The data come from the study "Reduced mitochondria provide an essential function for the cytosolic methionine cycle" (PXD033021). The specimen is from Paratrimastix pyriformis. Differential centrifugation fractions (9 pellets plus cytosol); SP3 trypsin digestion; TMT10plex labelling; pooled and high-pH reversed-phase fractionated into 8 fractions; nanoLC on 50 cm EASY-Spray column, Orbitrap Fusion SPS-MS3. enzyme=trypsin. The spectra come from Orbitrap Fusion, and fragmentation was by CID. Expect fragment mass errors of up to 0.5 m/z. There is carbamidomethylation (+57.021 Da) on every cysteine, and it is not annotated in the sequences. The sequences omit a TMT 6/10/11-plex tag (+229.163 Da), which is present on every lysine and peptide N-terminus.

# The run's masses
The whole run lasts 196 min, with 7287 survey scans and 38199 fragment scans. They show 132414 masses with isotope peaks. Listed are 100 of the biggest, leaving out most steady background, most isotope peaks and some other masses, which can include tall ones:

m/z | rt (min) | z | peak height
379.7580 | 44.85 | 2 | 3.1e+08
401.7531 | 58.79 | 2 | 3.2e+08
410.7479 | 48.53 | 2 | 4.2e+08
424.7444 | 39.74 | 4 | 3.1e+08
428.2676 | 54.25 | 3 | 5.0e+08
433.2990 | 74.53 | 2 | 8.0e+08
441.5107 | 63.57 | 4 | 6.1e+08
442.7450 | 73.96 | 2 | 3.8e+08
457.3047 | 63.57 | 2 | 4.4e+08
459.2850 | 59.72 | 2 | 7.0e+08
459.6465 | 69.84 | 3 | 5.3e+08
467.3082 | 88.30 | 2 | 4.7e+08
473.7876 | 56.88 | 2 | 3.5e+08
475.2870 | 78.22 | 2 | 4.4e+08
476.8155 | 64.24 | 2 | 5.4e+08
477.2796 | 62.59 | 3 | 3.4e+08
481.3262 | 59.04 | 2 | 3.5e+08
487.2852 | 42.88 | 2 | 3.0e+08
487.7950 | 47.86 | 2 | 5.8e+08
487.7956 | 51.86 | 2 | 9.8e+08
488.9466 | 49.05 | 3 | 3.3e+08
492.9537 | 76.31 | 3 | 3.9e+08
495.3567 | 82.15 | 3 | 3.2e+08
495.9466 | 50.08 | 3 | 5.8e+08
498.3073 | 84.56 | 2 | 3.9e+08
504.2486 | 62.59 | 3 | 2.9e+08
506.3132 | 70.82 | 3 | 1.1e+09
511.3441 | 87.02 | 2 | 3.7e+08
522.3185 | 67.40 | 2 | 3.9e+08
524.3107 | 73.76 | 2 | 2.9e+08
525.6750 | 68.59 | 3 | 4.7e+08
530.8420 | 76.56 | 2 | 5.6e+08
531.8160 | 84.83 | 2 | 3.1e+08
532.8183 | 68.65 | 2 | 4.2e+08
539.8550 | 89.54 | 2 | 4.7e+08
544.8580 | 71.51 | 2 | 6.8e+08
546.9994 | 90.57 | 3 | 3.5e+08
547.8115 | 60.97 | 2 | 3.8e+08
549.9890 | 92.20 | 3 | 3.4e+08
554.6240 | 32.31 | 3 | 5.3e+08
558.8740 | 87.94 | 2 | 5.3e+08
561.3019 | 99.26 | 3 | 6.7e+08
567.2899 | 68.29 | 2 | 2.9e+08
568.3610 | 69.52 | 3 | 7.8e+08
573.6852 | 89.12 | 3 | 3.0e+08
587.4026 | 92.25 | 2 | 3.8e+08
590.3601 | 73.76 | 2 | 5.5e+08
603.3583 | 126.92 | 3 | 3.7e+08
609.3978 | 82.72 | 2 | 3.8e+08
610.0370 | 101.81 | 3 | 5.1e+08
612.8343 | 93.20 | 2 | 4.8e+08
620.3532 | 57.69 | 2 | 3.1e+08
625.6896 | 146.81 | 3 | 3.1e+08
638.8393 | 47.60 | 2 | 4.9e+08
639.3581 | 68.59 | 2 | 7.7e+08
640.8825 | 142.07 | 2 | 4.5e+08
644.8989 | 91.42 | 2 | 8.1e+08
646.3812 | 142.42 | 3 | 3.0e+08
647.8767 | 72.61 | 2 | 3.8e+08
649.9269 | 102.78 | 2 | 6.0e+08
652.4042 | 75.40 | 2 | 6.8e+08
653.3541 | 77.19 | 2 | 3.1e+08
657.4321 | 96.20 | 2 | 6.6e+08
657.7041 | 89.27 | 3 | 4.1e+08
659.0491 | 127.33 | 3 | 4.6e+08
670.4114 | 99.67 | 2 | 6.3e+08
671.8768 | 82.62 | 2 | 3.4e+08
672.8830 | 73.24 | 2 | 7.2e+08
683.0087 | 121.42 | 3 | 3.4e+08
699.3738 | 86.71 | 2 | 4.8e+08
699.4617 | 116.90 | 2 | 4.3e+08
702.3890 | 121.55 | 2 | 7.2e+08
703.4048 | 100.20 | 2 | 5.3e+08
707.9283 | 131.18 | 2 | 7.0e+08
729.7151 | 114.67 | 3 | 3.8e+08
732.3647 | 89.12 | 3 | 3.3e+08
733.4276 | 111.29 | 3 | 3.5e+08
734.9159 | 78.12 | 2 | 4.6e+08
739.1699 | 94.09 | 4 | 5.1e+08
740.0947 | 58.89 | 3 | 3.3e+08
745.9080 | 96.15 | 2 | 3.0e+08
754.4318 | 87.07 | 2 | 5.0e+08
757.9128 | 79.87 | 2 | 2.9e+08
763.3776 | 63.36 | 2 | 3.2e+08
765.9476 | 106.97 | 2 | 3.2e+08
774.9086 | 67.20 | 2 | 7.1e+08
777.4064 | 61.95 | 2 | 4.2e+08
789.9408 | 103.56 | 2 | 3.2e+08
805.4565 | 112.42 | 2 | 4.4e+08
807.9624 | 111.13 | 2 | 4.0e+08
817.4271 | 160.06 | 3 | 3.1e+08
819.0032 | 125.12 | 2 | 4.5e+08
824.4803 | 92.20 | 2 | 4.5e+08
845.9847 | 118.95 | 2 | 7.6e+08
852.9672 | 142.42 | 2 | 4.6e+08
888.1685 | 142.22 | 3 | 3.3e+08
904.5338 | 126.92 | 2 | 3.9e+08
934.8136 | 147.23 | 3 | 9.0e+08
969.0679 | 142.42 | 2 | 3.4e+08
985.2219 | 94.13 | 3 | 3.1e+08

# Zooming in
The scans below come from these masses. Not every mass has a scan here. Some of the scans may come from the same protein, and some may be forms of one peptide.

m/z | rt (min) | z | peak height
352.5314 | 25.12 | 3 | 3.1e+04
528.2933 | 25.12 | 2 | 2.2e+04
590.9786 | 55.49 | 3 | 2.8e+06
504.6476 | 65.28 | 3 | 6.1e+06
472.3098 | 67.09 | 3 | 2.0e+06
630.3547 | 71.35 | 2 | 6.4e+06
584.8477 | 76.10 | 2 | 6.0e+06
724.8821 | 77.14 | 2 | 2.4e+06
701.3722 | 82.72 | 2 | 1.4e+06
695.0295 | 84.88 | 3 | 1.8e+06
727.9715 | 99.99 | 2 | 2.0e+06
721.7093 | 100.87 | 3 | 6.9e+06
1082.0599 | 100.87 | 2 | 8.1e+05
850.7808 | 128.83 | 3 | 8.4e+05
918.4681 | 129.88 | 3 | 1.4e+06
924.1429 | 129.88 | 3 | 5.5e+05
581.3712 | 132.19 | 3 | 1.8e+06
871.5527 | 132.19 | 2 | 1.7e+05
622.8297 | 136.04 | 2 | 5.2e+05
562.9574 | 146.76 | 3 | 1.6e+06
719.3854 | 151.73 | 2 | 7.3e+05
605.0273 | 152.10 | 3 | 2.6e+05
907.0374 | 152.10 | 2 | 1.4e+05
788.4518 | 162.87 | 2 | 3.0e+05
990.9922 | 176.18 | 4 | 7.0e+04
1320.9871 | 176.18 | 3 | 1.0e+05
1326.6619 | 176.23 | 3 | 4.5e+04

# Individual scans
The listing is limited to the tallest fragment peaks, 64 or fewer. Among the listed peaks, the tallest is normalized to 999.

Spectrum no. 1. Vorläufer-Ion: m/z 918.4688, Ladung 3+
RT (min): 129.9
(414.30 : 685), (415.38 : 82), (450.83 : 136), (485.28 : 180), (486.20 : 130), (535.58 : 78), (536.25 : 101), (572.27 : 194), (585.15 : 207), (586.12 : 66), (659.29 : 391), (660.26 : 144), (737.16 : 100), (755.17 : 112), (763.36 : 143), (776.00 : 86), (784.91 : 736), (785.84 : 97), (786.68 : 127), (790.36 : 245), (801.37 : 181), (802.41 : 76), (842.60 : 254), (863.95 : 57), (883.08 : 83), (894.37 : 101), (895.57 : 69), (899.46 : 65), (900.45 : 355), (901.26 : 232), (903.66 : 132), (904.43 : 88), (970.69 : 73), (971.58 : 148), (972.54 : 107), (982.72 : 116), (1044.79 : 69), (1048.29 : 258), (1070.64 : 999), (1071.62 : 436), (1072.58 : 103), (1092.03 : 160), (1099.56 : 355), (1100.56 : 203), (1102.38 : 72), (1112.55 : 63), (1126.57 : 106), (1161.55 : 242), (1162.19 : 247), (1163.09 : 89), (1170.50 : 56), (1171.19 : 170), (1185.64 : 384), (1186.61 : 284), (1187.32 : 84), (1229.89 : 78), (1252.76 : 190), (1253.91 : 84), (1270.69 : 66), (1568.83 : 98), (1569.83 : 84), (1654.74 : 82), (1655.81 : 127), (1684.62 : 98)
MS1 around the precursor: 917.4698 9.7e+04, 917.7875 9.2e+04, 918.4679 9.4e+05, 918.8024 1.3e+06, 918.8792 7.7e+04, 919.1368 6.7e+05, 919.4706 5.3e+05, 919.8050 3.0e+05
Fragment matches: 1070.64 (b8) | 784.91 (y15²⁺) | 414.30 (y4) | 1071.62 (b8 M+1) | 659.29 (y7) | 1185.64 (b9) | 1099.56 (y11) | 900.45 (b6) | 1186.61 (b9 M+1) | 1048.29 (b17²⁺) | 842.60 (y16²⁺) | 790.36 (y8) | 1161.55 (b20-H2O²⁺) | 901.26 (b6 M+1) | 1100.56 (y11 M+1) | 572.27 (y6) | 801.37 (b5) | 485.28 (y5) | 1092.03 (b18²⁺) | 971.58 (b7) | 660.26 (y7 M+1) | 763.36 (b12²⁺) | 450.83 (b6²⁺) | 982.72 (b16²⁺) | 972.54 (b7 M+1) | 1568.83 (y15) | 776.00 (y15-H2O²⁺) | 1569.83 (y15 M+1) | 883.08 (y17-H2O²⁺) | 415.38 (y4 M+1) | 1654.74 (b13) | 802.41 (b5 M+1) | 1170.50 (b20²⁺)
Putative IDs:
- EDDVIVAVDPNEEPVLMSSAPAAR | 0.99
From: 77 kDa echinoderm microtubule-associated protein (PAPYR_3190, A0ABQ8UN04)

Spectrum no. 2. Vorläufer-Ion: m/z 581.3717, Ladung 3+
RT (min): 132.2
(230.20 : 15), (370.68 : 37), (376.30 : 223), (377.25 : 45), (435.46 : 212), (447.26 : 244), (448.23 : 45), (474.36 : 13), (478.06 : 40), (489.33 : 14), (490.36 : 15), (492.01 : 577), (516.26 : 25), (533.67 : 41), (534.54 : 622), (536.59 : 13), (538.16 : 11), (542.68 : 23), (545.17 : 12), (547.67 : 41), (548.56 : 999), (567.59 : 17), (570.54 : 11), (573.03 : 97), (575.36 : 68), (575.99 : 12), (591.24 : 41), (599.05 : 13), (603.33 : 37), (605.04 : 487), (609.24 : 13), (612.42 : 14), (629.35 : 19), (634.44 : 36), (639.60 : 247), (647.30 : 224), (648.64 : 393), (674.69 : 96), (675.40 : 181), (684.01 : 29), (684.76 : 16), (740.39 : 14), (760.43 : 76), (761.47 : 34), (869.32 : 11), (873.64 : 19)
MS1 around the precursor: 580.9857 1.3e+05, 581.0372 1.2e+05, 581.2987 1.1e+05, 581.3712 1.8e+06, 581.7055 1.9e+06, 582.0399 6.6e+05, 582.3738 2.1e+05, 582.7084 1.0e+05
Fragment matches: 548.56 (b7²⁺) | 534.54 (y3) | 492.01 (b6²⁺) | 605.04 (b8²⁺) | 648.64 (b9²⁺) | 639.60 (b9-H2O²⁺) | 447.26 (y2) | 647.30 (y4) | 376.30 (y1) | 435.46 (b5²⁺) | 760.43 (y5) | 448.23 (y2 M+1) | 370.68 (b4²⁺) | 603.33 (b3) | 761.47 (y5 M+1) | 516.26 (y3-H2O)
Putative IDs:
- FLLHELLLSAK | 0.99
From: Squalene-tetrahymanol cyclase (PAPYR_6428, A0ABQ8UHK5)

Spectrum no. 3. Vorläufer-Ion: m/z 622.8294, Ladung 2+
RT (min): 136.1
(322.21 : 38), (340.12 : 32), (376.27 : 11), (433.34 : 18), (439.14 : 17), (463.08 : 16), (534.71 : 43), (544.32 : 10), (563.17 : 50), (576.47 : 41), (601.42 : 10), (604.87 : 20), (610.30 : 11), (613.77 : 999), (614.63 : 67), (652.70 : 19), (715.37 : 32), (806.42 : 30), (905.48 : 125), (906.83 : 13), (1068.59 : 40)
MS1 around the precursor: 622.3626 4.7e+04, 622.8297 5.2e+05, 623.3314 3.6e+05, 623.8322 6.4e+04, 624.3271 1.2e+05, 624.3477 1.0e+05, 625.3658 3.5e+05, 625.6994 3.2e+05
Fragment matches: 613.77 (prec-H2O²⁺) | 905.48 (b6) | 1068.59 (b7) | 322.21 (y3-H2O) | 340.12 (y3) | 806.42 (b5)
Putative IDs:
- WGIGYVYGT | 0.75
From: Squalene-tetrahymanol cyclase (PAPYR_6428, A0ABQ8UHK5), if the peptide is right

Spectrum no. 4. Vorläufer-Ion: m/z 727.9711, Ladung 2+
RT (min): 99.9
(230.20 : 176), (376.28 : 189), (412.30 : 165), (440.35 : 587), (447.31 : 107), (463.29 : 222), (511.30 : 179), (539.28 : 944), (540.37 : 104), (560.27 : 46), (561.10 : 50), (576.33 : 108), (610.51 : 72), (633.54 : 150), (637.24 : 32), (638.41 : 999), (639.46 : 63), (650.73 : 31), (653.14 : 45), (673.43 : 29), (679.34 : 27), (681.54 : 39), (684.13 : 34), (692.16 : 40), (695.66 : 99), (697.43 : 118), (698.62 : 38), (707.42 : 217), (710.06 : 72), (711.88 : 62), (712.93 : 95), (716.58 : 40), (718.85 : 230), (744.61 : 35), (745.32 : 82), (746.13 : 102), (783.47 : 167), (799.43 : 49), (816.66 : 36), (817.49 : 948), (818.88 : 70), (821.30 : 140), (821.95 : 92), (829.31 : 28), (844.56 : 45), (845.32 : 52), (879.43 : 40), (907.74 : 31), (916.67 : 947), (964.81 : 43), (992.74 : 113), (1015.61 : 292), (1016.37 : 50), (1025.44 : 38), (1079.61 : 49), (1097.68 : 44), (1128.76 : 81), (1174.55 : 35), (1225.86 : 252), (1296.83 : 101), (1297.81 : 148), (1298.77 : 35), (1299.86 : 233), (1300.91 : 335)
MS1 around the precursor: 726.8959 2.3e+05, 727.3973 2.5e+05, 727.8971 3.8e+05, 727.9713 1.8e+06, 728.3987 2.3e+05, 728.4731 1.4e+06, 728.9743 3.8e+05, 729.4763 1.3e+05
Fragment matches: 638.41 (b4) | 817.49 (y6) | 916.67 (y7) | 539.28 (b3) | 440.35 (b2) | 1015.61 (y8) | 718.85 (prec-H2O²⁺) | 463.29 (y2) | 707.42 (b5-H2O) | 376.28 (y1) | 511.30 (a3) | 412.30 (a2) | 633.54 (y4) | 697.43 (a5) | 992.74 (b8) | 576.33 (y3) | 540.37 (b3 M+1) | 1128.76 (y9) | 610.51 (a4) | 639.46 (b4 M+1) | 799.43 (y6-H2O) | 1079.61 (b9) | 879.43 (b7)
Putative IDs:
- PLVVSPGLSK | 0.99
From: RNA-binding protein 28 (PAPYR_408, A0ABQ8UX37)

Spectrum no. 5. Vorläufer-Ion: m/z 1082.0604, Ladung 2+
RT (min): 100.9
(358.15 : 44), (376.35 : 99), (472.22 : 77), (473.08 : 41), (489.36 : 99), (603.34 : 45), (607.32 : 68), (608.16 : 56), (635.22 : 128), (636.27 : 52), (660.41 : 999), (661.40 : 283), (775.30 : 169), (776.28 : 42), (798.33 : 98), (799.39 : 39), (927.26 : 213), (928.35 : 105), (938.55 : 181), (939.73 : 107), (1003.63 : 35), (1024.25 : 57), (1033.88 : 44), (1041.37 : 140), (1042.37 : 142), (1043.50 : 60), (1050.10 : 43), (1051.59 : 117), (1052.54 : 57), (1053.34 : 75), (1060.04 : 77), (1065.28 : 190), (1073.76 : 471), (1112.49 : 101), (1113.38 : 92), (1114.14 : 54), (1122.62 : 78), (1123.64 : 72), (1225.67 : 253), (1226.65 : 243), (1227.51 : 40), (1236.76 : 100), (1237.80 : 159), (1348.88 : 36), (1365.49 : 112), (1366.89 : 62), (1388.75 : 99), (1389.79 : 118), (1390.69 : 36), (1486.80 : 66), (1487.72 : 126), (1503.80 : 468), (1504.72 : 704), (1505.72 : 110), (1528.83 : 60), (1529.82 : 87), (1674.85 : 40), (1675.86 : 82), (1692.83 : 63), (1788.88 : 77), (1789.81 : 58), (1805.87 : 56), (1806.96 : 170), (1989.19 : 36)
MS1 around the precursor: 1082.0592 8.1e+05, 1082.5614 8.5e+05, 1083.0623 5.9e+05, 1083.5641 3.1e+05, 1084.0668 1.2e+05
Fragment matches: 660.41 (y4) | 1503.80 (b10) | 661.40 (y4 M+1) | 1225.67 (b8) | 1226.65 (b8 M+1) | 927.26 (b5) | 938.55 (y6) | 775.30 (y5) | 1041.37 (b6) | 635.22 (b3) | 1051.59 (y7) | 1365.49 (y10) | 939.73 (y6 M+1) | 928.35 (b5 M+1) | 1112.49 (b7) | 1236.76 (y9) | 376.35 (y1) | 1388.75 (b9) | 489.36 (y2) | 798.33 (b4) | 1122.62 (y8) | 1788.88 (y13-NH3) | 607.32 (a3) | 1486.80 (b10-NH3) | 1528.83 (y11) | 1789.81 (y13-NH3 M+1) | 1024.25 (b6-NH3) | 1052.54 (y7 M+1) | 1805.87 (y13) | 636.27 (b3 M+1) | 603.34 (y3) | 776.28 (y5 M+1) | 799.39 (b4 M+1)
Putative IDs:
- QNYYENALYDGNLK | 0.99
From: Squalene-tetrahymanol cyclase (PAPYR_6428, A0ABQ8UHK5)

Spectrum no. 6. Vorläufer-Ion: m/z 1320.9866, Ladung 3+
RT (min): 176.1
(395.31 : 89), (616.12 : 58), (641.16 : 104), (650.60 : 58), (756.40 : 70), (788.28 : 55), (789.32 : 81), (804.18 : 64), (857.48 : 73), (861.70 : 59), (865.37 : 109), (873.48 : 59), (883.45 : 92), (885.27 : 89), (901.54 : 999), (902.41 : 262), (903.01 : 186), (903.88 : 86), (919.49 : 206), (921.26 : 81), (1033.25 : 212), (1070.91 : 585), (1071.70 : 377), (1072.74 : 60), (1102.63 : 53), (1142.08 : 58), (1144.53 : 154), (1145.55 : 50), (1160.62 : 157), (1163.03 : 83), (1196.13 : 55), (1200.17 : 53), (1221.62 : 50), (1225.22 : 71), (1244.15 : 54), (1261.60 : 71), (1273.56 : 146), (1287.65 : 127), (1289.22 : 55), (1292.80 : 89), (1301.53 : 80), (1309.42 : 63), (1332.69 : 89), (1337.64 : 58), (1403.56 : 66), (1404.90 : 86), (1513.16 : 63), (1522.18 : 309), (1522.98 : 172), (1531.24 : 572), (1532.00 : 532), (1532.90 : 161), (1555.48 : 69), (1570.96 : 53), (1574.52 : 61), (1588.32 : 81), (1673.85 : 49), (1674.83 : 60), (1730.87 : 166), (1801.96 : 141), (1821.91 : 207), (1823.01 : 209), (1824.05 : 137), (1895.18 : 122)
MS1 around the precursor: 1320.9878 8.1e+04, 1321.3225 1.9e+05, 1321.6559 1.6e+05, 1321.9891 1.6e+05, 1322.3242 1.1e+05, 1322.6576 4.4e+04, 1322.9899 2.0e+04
Fragment matches: 901.54 (b7) | 1070.91 (y18²⁺) | 1522.18 (b27²⁺) | 1823.01 (b16 M+1) | 1821.91 (b16) | 919.49 (y7) | 1730.87 (y31²⁺) | 1160.62 (y9) | 1144.53 (y19²⁺) | 1273.56 (y10) | 865.37 (y14²⁺) | 883.45 (b7-H2O) | 395.31 (y3) | 1674.83 (b15) | 873.48 (a7)
Putative IDs:
- GTLDATIPDGMSGQTFPLEAPTEELQLDYVFGYR | 0.90
From: 77 kDa echinoderm microtubule-associated protein (PAPYR_3190, A0ABQ8UN04)

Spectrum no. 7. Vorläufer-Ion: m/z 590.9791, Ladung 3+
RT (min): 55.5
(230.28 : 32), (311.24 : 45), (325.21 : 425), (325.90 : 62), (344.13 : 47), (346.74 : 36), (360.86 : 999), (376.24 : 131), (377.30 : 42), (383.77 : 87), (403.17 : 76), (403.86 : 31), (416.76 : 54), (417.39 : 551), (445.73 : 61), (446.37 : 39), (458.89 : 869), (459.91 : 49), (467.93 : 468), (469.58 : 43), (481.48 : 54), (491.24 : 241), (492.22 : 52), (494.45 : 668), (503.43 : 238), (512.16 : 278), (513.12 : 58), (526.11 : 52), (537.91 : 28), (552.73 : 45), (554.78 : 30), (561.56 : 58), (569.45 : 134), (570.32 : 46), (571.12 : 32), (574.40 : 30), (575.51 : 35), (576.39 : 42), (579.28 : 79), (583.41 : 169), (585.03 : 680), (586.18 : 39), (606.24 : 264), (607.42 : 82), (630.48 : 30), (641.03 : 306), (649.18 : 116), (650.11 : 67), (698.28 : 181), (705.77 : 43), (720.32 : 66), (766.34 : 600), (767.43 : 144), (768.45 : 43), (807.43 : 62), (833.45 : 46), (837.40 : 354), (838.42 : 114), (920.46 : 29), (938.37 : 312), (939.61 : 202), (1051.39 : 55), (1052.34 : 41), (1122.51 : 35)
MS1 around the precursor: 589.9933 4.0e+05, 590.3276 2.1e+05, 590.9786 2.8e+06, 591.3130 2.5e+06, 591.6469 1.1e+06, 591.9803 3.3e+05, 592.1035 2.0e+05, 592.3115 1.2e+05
Fragment matches: 360.86 (b5²⁺) | 458.89 (b7-H2O²⁺) | 585.03 (prec-H2O³⁺) | 494.45 (b8-H2O²⁺) | 766.34 (y4) | 417.39 (b6²⁺) | 467.93 (b7²⁺) | 325.21 (b4²⁺) | 837.40 (y5) | 938.37 (y6) | 641.03 (b10²⁺) | 512.16 (b3) | 606.24 (y3) | 491.24 (y2) | 503.43 (b8²⁺) | 698.28 (b11²⁺) | 583.41 (b9²⁺) | 767.43 (y4 M+1) | 376.24 (y1) | 649.18 (b4) | 838.42 (y5 M+1) | 383.77 (y4²⁺) | 607.42 (y3 M+1) | 720.32 (b5) | 513.12 (b3 M+1) | 1051.39 (y7) | 492.22 (y2 M+1) | 526.11 (y7²⁺) | 344.13 (b1) | 833.45 (b6) | 469.58 (y6²⁺) | 377.30 (y1 M+1) | 1052.34 (y7 M+1) | 1122.51 (y8) | 630.48 (y9²⁺)
Putative IDs:
- NPAHALTACDDK | 0.99
From: 77 kDa echinoderm microtubule-associated protein (PAPYR_3190, A0ABQ8UN04)

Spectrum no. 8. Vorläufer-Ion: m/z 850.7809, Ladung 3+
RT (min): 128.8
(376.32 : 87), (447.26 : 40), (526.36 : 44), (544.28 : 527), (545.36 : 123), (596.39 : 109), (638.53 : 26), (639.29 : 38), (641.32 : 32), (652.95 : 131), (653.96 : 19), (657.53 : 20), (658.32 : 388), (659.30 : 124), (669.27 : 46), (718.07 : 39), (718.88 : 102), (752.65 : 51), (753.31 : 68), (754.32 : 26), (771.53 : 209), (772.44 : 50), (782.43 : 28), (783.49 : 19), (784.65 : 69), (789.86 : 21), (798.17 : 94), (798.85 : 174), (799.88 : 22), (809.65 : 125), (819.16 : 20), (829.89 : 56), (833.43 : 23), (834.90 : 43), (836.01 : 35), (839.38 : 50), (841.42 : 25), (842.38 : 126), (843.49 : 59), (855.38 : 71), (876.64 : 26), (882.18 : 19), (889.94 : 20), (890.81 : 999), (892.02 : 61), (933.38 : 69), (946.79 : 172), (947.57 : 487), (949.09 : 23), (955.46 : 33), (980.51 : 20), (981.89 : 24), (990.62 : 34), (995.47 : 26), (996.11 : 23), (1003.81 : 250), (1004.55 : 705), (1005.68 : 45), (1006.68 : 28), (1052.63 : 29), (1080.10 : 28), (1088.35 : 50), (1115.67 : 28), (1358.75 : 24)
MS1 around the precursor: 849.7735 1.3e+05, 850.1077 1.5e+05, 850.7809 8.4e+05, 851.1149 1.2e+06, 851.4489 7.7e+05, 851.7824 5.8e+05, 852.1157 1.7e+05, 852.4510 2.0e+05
Fragment matches: 890.81 (b13²⁺) | 544.28 (y3) | 658.32 (y4) | 1003.81 (b15²⁺) | 771.53 (y5) | 798.85 (b11²⁺) | 946.79 (b14²⁺) | 652.95 (b9²⁺) | 842.38 (y6) | 659.30 (y4 M+1) | 545.36 (y3 M+1) | 596.39 (b8²⁺) | 376.32 (y1) | 843.49 (y6 M+1) | 772.44 (y5 M+1) | 526.36 (y3-H2O) | 447.26 (y2) | 955.46 (y7) | 641.32 (y4-NH3) | 1052.63 (b16²⁺) | 1115.67 (y8)
Putative IDs:
- FYLGHDNDIMCLAINPAK | 0.99
From: 77 kDa echinoderm microtubule-associated protein (PAPYR_3190, A0ABQ8UN04)

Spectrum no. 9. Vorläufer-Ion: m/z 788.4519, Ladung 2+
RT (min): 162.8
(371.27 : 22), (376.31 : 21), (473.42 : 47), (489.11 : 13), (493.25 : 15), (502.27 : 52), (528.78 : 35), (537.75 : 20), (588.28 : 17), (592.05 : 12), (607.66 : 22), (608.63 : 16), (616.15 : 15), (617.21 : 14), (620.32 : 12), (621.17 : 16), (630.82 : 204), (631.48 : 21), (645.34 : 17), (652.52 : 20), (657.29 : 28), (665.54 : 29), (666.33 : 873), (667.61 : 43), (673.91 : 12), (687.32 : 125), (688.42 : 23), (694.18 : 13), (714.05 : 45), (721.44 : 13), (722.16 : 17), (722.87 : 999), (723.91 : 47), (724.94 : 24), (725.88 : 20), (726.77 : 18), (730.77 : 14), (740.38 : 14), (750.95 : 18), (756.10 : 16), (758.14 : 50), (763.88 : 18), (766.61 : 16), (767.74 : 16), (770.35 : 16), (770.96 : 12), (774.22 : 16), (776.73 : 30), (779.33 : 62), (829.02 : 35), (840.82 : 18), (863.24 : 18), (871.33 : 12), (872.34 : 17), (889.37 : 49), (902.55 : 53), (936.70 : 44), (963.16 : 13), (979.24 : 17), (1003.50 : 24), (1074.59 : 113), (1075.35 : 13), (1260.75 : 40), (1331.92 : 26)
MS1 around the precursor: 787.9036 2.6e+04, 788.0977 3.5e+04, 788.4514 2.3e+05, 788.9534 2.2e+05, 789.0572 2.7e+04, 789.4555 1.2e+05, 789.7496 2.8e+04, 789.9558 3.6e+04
Fragment matches: 687.32 (b5) | 1074.59 (b9) | 779.33 (prec-H2O²⁺) | 902.55 (b7) | 502.27 (y4) | 889.37 (y8) | 1260.75 (b10) | 1331.92 (b11) | 1003.50 (b8) | 688.42 (b5 M+1)
Putative IDs:
- GLSTVSQTAWALL | 0.90
From: Squalene-tetrahymanol cyclase (PAPYR_6428, A0ABQ8UHK5)

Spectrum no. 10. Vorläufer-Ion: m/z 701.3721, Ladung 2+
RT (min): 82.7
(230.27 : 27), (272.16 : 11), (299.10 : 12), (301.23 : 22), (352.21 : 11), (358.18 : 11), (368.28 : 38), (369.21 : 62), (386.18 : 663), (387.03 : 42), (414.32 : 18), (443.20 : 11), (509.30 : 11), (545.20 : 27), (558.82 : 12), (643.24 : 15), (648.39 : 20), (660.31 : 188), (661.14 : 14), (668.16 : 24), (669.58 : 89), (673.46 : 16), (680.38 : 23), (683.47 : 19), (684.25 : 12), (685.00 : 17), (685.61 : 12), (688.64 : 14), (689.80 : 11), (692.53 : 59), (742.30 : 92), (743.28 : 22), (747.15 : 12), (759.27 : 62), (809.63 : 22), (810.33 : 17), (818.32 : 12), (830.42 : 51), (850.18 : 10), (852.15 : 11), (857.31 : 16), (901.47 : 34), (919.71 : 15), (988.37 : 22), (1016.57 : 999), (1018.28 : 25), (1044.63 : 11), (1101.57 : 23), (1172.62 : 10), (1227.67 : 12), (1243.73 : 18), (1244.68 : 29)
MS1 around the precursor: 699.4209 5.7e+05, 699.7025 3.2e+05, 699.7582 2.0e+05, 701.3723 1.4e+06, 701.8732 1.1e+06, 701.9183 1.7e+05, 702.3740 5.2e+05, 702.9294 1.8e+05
Fragment matches: 1016.57 (b8) | 386.18 (y3) | 660.31 (b4) | 742.30 (y7) | 369.21 (y3-NH3) | 759.27 (b5) | 692.53 (prec-H2O²⁺) | 830.42 (b6) | 387.03 (y3 M+1) | 368.28 (y3-H2O) | 901.47 (b7) | 545.20 (b3) | 1101.57 (y10) | 301.23 (b1) | 988.37 (y9) | 743.28 (y7 M+1) | 661.14 (b4 M+1)
Putative IDs:
- ALMDVAADPNR | 0.99
From: Squalene-tetrahymanol cyclase (PAPYR_6428, A0ABQ8UHK5)

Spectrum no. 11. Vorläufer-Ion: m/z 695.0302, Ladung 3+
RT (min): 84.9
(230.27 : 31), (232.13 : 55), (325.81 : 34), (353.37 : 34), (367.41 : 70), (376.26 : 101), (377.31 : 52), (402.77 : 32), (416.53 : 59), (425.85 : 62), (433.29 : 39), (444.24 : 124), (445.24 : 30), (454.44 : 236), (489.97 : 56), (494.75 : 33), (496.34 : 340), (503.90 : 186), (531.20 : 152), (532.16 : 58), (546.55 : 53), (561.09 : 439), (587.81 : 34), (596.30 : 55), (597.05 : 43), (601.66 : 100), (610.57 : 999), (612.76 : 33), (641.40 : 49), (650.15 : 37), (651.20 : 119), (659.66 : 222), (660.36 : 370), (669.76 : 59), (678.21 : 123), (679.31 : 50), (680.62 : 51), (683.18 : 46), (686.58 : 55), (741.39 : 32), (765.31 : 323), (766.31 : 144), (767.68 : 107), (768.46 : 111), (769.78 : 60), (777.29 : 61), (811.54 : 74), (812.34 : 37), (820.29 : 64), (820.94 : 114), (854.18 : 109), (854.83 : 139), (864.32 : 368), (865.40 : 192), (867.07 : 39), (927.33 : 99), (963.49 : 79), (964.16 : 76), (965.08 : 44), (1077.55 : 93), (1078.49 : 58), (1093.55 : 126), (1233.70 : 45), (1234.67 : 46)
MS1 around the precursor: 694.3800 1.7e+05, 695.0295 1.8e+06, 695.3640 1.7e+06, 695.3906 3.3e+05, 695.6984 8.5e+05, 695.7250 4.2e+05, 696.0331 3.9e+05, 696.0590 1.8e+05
Fragment matches: 610.57 (b10²⁺) | 561.09 (b9²⁺) | 660.36 (b11²⁺) | 864.32 (y8) | 765.31 (y7) | 454.44 (b7²⁺) | 865.40 (y8 M+1) | 503.90 (b8²⁺) | 531.20 (y5) | 766.31 (y7 M+1) | 444.24 (y4) | 678.21 (y6) | 651.20 (b11-H2O²⁺ or b11-NH3²⁺) | 854.18 (y17-H2O²⁺) | 376.26 (b5²⁺) | 601.66 (b10-H2O²⁺ or b10-NH3²⁺) | 1077.55 (y10) | 963.49 (y9) | 425.85 (b6²⁺) | 1078.49 (y10 M+1) | 532.16 (y5 M+1) | 232.13 (y2) | 679.31 (y6 M+1) | 1233.70 (y12) | 325.81 (b4²⁺) | 445.24 (y4 M+1)
Putative IDs:
- EGPHTVGVNVVSFSPDGR | 0.99
From: 77 kDa echinoderm microtubule-associated protein (PAPYR_3190, A0ABQ8UN04)

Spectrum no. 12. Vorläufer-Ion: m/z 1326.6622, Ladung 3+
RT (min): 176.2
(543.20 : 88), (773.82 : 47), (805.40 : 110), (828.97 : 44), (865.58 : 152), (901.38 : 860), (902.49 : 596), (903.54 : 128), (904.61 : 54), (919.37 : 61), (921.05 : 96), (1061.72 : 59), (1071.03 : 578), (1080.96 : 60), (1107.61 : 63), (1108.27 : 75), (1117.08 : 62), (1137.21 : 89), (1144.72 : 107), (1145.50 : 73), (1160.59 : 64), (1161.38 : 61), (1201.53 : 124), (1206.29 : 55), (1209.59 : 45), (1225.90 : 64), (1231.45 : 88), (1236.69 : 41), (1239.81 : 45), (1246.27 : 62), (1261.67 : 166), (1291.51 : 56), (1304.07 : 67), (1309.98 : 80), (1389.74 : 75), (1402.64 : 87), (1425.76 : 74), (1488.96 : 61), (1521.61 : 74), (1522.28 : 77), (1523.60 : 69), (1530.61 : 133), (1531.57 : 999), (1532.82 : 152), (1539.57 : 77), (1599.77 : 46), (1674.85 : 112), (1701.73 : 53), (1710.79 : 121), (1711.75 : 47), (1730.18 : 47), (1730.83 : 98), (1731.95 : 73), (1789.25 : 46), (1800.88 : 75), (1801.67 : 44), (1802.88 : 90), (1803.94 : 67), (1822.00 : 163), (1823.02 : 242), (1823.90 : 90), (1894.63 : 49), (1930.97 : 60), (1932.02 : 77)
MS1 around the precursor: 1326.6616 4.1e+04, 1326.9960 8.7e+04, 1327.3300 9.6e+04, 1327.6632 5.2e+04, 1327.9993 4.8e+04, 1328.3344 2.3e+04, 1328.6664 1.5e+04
Fragment matches: 1531.57 (y12) | 901.38 (b7) | 902.49 (b7 M+1) | 1071.03 (y18²⁺) | 865.58 (y14²⁺) | 1402.64 (y11) | 1800.88 (y15) | 1160.59 (y9) | 919.37 (y7)
Putative IDs:
- GTLDATIPDGM(ox)SGQTFPLEAPTEELQLDYVFGYR selected as M+1 | 0.50
From: 77 kDa echinoderm microtubule-associated protein (PAPYR_3190, A0ABQ8UN04), if the peptide is right

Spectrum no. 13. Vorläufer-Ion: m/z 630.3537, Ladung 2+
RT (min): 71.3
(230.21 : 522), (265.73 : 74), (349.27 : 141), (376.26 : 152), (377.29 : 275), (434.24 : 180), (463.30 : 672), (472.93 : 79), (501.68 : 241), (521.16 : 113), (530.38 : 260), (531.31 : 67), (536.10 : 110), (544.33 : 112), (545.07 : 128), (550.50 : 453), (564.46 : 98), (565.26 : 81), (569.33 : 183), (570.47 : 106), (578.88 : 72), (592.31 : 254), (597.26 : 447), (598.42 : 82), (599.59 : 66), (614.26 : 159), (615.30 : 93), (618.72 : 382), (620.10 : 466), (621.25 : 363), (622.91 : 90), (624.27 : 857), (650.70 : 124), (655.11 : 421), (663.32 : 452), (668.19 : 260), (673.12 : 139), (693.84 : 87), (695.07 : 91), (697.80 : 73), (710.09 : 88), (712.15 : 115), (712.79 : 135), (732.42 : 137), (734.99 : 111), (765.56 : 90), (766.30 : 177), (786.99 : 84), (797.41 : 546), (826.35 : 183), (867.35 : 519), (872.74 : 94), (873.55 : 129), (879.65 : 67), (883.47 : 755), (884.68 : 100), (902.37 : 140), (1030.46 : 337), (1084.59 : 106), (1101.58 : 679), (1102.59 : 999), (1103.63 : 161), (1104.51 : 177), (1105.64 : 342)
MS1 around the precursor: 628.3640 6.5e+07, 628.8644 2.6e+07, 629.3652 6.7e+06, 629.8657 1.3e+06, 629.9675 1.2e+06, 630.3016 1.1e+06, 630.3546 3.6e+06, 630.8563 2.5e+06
Fragment matches: 883.47 (y6) | 463.30 (y2) | 797.41 (b5) | 663.32 (y4) | 597.26 (b3) | 377.29 (b1) | 668.19 (b4) | 592.31 (y3) | 826.35 (y5) | 569.33 (a3) | 434.24 (b2) | 376.26 (y1) | 349.27 (a1) | 598.42 (b3 M+1)
Putative IDs:
- FGYAESK | 0.99
From: 77 kDa echinoderm microtubule-associated protein (PAPYR_3190, A0ABQ8UN04)

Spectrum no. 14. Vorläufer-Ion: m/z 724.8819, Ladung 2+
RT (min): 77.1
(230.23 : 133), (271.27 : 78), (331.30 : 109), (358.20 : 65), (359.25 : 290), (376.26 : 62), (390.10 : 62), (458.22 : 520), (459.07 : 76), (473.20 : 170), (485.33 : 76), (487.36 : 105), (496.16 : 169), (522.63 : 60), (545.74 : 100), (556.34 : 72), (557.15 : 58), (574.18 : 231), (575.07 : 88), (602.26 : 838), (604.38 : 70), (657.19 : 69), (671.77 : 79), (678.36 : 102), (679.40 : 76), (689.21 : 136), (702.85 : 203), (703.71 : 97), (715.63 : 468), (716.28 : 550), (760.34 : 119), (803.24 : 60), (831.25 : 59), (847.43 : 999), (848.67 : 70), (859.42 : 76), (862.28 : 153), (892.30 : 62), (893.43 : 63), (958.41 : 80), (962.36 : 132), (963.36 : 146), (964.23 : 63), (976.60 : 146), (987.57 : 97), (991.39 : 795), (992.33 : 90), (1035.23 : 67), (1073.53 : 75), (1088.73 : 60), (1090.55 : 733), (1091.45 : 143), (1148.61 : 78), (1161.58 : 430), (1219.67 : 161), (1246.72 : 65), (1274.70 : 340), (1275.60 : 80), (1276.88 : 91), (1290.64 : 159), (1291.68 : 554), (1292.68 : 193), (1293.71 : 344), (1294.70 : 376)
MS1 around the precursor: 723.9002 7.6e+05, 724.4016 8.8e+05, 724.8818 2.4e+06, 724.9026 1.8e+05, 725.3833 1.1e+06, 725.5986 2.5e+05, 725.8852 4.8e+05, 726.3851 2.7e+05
Fragment matches: 716.28 (prec-H2O²⁺) | 1274.70 (b8) | 574.18 (b3) | 689.21 (b4) | 962.36 (y7) | 760.34 (y5) | 487.36 (b2) | 575.07 (b3 M+1) | 1275.60 (b8 M+1) | 1073.53 (y8-H2O) | 556.34 (b3-H2O) | 604.38 (y4) | 358.20 (b1)
Putative IDs:
- QESDRWRSR | 0.70

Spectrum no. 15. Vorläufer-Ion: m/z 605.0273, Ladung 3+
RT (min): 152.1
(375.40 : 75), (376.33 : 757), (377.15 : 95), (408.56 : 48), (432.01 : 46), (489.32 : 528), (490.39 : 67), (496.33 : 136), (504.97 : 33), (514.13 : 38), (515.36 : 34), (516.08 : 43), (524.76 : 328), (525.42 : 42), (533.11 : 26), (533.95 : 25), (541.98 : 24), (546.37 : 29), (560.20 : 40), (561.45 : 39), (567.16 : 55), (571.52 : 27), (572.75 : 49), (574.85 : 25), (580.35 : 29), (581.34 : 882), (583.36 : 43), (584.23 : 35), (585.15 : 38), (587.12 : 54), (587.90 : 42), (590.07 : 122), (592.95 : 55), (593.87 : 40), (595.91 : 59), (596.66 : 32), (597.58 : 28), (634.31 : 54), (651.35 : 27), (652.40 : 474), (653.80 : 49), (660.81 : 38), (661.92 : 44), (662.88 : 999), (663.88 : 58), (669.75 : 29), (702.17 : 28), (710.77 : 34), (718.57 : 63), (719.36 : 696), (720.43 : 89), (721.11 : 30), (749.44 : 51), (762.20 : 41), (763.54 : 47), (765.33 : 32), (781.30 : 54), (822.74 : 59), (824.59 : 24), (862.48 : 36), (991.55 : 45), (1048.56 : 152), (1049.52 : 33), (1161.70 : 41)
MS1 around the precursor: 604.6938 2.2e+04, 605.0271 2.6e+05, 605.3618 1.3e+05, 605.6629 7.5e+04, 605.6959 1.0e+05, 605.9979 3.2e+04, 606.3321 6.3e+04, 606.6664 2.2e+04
Fragment matches: 662.88 (b10²⁺) | 581.34 (b9²⁺) | 376.33 (y1) | 719.36 (b11²⁺) | 489.32 (y2) | 652.40 (y3) | 524.76 (b8²⁺) | 1048.56 (b8) | 496.33 (b7²⁺) | 377.15 (y1 M+1) | 490.39 (y2 M+1) | 749.44 (b5) | 991.55 (b7) | 1161.70 (b9) | 862.48 (b6) | 1049.52 (b8 M+1)
Putative IDs:
- GAFPFIEGLYLK | 0.99
From: Squalene-tetrahymanol cyclase (PAPYR_6428, A0ABQ8UHK5)

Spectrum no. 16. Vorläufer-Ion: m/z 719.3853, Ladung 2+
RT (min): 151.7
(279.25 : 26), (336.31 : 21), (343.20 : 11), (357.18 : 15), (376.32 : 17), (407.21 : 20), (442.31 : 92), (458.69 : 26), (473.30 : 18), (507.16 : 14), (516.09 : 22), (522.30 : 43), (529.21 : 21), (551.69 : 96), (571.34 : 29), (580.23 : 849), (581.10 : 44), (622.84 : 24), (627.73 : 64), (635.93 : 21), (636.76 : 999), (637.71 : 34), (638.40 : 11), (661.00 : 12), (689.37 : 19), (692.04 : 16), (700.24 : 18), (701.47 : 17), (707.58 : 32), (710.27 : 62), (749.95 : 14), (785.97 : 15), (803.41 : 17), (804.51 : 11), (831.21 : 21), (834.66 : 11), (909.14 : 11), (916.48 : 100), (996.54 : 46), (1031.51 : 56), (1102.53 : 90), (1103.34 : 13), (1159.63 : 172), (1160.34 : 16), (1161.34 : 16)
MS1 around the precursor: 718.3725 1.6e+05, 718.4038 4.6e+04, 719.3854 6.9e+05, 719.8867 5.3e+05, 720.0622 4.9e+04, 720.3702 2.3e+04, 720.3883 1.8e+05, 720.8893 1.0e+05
Fragment matches: 1159.63 (b10) | 916.48 (b7) | 442.31 (b2) | 1102.53 (b9) | 710.27 (prec-H2O²⁺) | 1031.51 (b8) | 996.54 (y10) | 522.30 (y5) | 279.25 (y2) | 336.31 (y3) | 529.21 (b3) | 407.21 (y4) | 803.41 (b6) | 1103.34 (b9 M+1) | 804.51 (b6 M+1)
Putative IDs:
- LVSCGGLDAGLF | 0.99
From: 77 kDa echinoderm microtubule-associated protein (PAPYR_3190, A0ABQ8UN04)

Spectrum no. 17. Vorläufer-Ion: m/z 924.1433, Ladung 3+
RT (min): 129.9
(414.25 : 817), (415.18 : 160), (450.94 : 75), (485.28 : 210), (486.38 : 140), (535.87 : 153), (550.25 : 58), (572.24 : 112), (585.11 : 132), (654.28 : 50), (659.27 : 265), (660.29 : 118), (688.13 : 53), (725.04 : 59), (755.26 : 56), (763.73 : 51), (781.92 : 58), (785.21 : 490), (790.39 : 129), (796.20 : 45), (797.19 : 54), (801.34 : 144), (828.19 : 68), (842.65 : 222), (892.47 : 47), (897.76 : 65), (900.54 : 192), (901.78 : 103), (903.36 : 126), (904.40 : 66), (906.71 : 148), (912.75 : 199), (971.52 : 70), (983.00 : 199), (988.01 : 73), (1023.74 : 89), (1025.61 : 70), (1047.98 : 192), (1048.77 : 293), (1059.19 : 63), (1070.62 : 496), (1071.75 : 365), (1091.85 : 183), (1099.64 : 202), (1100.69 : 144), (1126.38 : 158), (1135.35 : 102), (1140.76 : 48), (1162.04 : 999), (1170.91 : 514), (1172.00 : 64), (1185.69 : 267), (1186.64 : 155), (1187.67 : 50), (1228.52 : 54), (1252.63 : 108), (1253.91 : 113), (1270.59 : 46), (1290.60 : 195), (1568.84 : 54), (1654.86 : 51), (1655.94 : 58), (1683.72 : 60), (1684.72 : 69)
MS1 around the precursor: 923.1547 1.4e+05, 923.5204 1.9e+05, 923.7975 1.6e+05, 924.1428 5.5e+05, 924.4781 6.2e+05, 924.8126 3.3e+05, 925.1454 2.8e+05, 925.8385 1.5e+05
Fragment matches: 414.25 (y4) | 1070.62 (b8) | 1071.75 (b8 M+1) | 1185.69 (b9) | 659.27 (y7) | 485.28 (y5) | 1099.64 (b18²⁺) | 983.00 (b16²⁺) | 900.54 (b6) | 415.18 (y4 M+1) | 1186.64 (b9 M+1) | 535.87 (b8²⁺) | 801.34 (b5) | 660.29 (y7 M+1) | 1253.91 (b22-H2O²⁺) | 572.24 (y6) | 971.52 (b7) | 828.19 (b13²⁺) | 1655.94 (b13 M+1) | 1654.86 (b13)
Putative IDs:
- EDDVIVAVDPNEEPVLM(ox)SSAPAAR selected as M+1 | 0.65
- EDDVIVAVDPN(deam)EEPVLM(ox)SSAPAAR | 0.20
From: 77 kDa echinoderm microtubule-associated protein (PAPYR_3190, A0ABQ8UN04)

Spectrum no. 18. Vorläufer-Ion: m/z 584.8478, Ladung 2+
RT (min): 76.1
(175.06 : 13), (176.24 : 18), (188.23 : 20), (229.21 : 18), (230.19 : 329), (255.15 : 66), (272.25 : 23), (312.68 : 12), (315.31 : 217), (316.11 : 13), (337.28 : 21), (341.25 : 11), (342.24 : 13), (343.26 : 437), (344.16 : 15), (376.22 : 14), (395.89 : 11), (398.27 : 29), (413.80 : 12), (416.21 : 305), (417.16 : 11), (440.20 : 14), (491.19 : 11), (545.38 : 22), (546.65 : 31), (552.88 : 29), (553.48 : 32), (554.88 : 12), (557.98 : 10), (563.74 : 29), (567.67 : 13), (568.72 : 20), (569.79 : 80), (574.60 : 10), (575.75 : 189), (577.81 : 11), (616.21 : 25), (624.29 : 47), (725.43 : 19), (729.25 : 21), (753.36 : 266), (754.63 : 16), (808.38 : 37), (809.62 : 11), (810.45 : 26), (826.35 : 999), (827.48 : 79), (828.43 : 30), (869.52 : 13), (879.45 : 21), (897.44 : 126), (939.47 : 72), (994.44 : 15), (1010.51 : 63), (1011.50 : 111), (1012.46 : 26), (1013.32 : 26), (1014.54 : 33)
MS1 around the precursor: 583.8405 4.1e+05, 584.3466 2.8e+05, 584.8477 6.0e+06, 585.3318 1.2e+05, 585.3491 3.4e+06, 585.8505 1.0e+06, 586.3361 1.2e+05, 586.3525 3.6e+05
Fragment matches: 826.35 (y8) | 343.26 (b1) | 416.21 (y4) | 753.36 (b5) | 315.31 (a1) | 575.75 (prec-H2O²⁺) | 897.44 (b7) | 827.48 (y8 M+1) | 255.15 (y2-NH3) | 624.29 (b4) | 808.38 (y8-H2O) | 553.48 (b3) | 398.27 (y4-H2O) | 810.45 (b6) | 616.21 (y6) | 272.25 (y2) | 729.25 (y7) | 879.45 (b7-H2O) | 175.06 (y1) | 417.16 (y4 M+1)
Putative IDs:
- LPLAEGSPR | 0.99
From: 77 kDa echinoderm microtubule-associated protein (PAPYR_3190, A0ABQ8UN04)

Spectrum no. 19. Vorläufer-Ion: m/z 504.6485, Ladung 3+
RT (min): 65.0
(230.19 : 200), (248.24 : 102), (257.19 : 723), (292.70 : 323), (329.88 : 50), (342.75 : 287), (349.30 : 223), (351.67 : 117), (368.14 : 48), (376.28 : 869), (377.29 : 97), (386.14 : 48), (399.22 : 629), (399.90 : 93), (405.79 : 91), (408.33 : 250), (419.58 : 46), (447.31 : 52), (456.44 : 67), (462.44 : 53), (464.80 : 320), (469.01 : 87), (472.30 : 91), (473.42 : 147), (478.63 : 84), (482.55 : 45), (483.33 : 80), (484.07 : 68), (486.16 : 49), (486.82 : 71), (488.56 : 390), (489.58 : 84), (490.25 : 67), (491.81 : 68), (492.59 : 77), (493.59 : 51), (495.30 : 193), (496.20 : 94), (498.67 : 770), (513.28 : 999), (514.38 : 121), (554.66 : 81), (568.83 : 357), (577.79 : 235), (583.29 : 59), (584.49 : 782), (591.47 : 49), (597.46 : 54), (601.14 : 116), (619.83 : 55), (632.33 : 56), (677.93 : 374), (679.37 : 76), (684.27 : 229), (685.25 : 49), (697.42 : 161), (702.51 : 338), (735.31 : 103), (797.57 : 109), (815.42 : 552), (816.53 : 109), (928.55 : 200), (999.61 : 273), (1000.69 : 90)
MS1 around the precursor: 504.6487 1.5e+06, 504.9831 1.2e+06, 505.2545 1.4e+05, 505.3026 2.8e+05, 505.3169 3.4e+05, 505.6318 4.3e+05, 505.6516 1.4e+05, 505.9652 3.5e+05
Fragment matches: 513.28 (y2) | 376.28 (y1) | 584.49 (y3) | 498.67 (prec-H2O³⁺) | 257.19 (y2²⁺) | 399.22 (b6-H2O²⁺) | 815.42 (b6) | 568.83 (b9²⁺) | 702.51 (b5) | 292.70 (y3²⁺) | 464.80 (b7²⁺) | 342.75 (b5-H2O²⁺) | 999.61 (b8) | 408.33 (b6²⁺) | 577.79 (y9²⁺) | 349.30 (y4²⁺) | 928.55 (b7) | 495.30 (y2-H2O) | 697.42 (y4) | 514.38 (y2 M+1) | 351.67 (b5²⁺) | 816.53 (b6 M+1) | 377.29 (y1 M+1) | 405.79 (y5²⁺) | 1000.69 (b8 M+1) | 679.37 (y4-H2O) | 583.29 (b4-H2O) | 447.31 (y6-H2O²⁺)
Putative IDs:
- QATATLLAHK | 0.99
From: Squalene-tetrahymanol cyclase (PAPYR_6428, A0ABQ8UHK5)

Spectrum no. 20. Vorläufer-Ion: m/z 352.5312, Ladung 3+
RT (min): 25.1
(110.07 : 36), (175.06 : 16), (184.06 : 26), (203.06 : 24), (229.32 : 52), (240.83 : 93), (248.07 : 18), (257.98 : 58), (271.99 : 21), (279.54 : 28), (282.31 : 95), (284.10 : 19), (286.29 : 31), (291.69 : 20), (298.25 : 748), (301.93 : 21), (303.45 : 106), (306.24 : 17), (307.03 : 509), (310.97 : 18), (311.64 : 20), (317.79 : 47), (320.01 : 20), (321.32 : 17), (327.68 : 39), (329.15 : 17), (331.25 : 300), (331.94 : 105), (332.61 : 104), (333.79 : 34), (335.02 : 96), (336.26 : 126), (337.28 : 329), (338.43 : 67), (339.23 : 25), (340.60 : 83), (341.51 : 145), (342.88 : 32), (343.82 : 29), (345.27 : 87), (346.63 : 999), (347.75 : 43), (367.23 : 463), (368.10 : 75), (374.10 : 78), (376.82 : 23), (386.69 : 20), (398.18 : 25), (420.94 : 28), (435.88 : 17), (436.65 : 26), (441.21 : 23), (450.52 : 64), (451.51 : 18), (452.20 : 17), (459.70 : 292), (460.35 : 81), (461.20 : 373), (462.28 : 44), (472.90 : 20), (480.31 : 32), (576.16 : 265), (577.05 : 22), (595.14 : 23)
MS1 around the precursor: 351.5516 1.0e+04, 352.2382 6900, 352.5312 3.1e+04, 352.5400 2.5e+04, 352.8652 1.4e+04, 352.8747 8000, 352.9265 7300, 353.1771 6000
Fragment matches: 346.63 (prec-H2O³⁺) | 298.25 (b3²⁺) | 367.23 (b1) | 461.20 (y4) | 576.16 (y5) | 341.51 (b4²⁺) | 336.26 (y6-H2O²⁺) | 332.61 (b4-H2O²⁺) | 240.83 (b2²⁺) | 345.27 (y6²⁺) | 374.10 (y3) | 368.10 (b1 M+1) | 110.07 (Imm-H) | 480.31 (b2) | 441.21 (b6²⁺) | 577.05 (y5 M+1)
Putative IDs:
- HIDSAQR | 0.99
From: RNA-binding protein 28 (PAPYR_408, A0ABQ8UX37)

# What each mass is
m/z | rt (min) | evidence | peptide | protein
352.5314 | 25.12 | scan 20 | HIDSAQR | RNA-binding protein 28 (A0ABQ8UX37)
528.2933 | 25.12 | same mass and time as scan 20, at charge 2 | HIDSAQR | RNA-binding protein 28 (A0ABQ8UX37)
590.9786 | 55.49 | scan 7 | NPAHALTACDDK | 77 kDa echinoderm microtubule-associated protein (A0ABQ8UN04)
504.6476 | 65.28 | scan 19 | QATATLLAHK | Squalene-tetrahymanol cyclase (A0ABQ8UHK5)
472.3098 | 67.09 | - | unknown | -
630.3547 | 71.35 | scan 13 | FGYAESK | 77 kDa echinoderm microtubule-associated protein (A0ABQ8UN04)
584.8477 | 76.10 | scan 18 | LPLAEGSPR | 77 kDa echinoderm microtubule-associated protein (A0ABQ8UN04)
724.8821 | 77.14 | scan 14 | QESDRWRSR (uncertain) | -
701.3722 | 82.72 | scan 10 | ALMDVAADPNR | Squalene-tetrahymanol cyclase (A0ABQ8UHK5)
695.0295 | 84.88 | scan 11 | EGPHTVGVNVVSFSPDGR | 77 kDa echinoderm microtubule-associated protein (A0ABQ8UN04)
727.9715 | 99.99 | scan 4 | PLVVSPGLSK | RNA-binding protein 28 (A0ABQ8UX37)
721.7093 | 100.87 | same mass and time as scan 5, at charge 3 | QNYYENALYDGNLK | Squalene-tetrahymanol cyclase (A0ABQ8UHK5)
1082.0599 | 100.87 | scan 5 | QNYYENALYDGNLK | Squalene-tetrahymanol cyclase (A0ABQ8UHK5)
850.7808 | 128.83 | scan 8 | FYLGHDNDIMCLAINPAK | 77 kDa echinoderm microtubule-associated protein (A0ABQ8UN04)
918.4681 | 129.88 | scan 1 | EDDVIVAVDPNEEPVLMSSAPAAR | 77 kDa echinoderm microtubule-associated protein (A0ABQ8UN04)
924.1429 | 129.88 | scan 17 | EDDVIVAVDPNEEPVLM(ox)SSAPAAR selected as M+1 (uncertain) | 77 kDa echinoderm microtubule-associated protein (A0ABQ8UN04)
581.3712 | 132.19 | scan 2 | FLLHELLLSAK | Squalene-tetrahymanol cyclase (A0ABQ8UHK5)
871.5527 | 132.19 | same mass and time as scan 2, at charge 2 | FLLHELLLSAK | Squalene-tetrahymanol cyclase (A0ABQ8UHK5)
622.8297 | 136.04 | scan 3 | WGIGYVYGT (uncertain) | Squalene-tetrahymanol cyclase (A0ABQ8UHK5), if the peptide is right
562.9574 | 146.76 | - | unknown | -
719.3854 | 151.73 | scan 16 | LVSCGGLDAGLF | 77 kDa echinoderm microtubule-associated protein (A0ABQ8UN04)
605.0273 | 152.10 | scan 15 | GAFPFIEGLYLK | Squalene-tetrahymanol cyclase (A0ABQ8UHK5)
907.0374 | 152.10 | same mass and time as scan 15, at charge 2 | GAFPFIEGLYLK | Squalene-tetrahymanol cyclase (A0ABQ8UHK5)
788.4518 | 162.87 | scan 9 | GLSTVSQTAWALL | Squalene-tetrahymanol cyclase (A0ABQ8UHK5)
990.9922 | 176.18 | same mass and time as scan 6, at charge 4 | GTLDATIPDGMSGQTFPLEAPTEELQLDYVFGYR | 77 kDa echinoderm microtubule-associated protein (A0ABQ8UN04)
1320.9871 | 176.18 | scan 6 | GTLDATIPDGMSGQTFPLEAPTEELQLDYVFGYR | 77 kDa echinoderm microtubule-associated protein (A0ABQ8UN04)
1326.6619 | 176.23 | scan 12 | GTLDATIPDGM(ox)SGQTFPLEAPTEELQLDYVFGYR selected as M+1 (uncertain) | 77 kDa echinoderm microtubule-associated protein (A0ABQ8UN04), if the peptide is right

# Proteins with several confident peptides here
- Scans 1, 6, 7, 8, 11, 13, 16, 17 and 18: 8 peptides of 77 kDa echinoderm microtubule-associated protein (PAPYR_3190, A0ABQ8UN04). These scans cover residues 24-47, 63-96, 132-149, 191-208, 328-334, 343-351, 404-415 and 621-632 of its 637 residues. Scan 12 may belong here too.
- Scans 2, 5, 9, 10, 15 and 19: 6 peptides of Squalene-tetrahymanol cyclase (PAPYR_6428, A0ABQ8UHK5). These scans cover residues 35-44, 220-230, 254-267, 392-403, 428-438 and 642-654 of its 732 residues. Scan 3 may belong here too.
- Scans 4 and 20: 2 peptides of RNA-binding protein 28 (PAPYR_408, A0ABQ8UX37). These scans cover residues 45-51 and 71-80 of its 543 residues.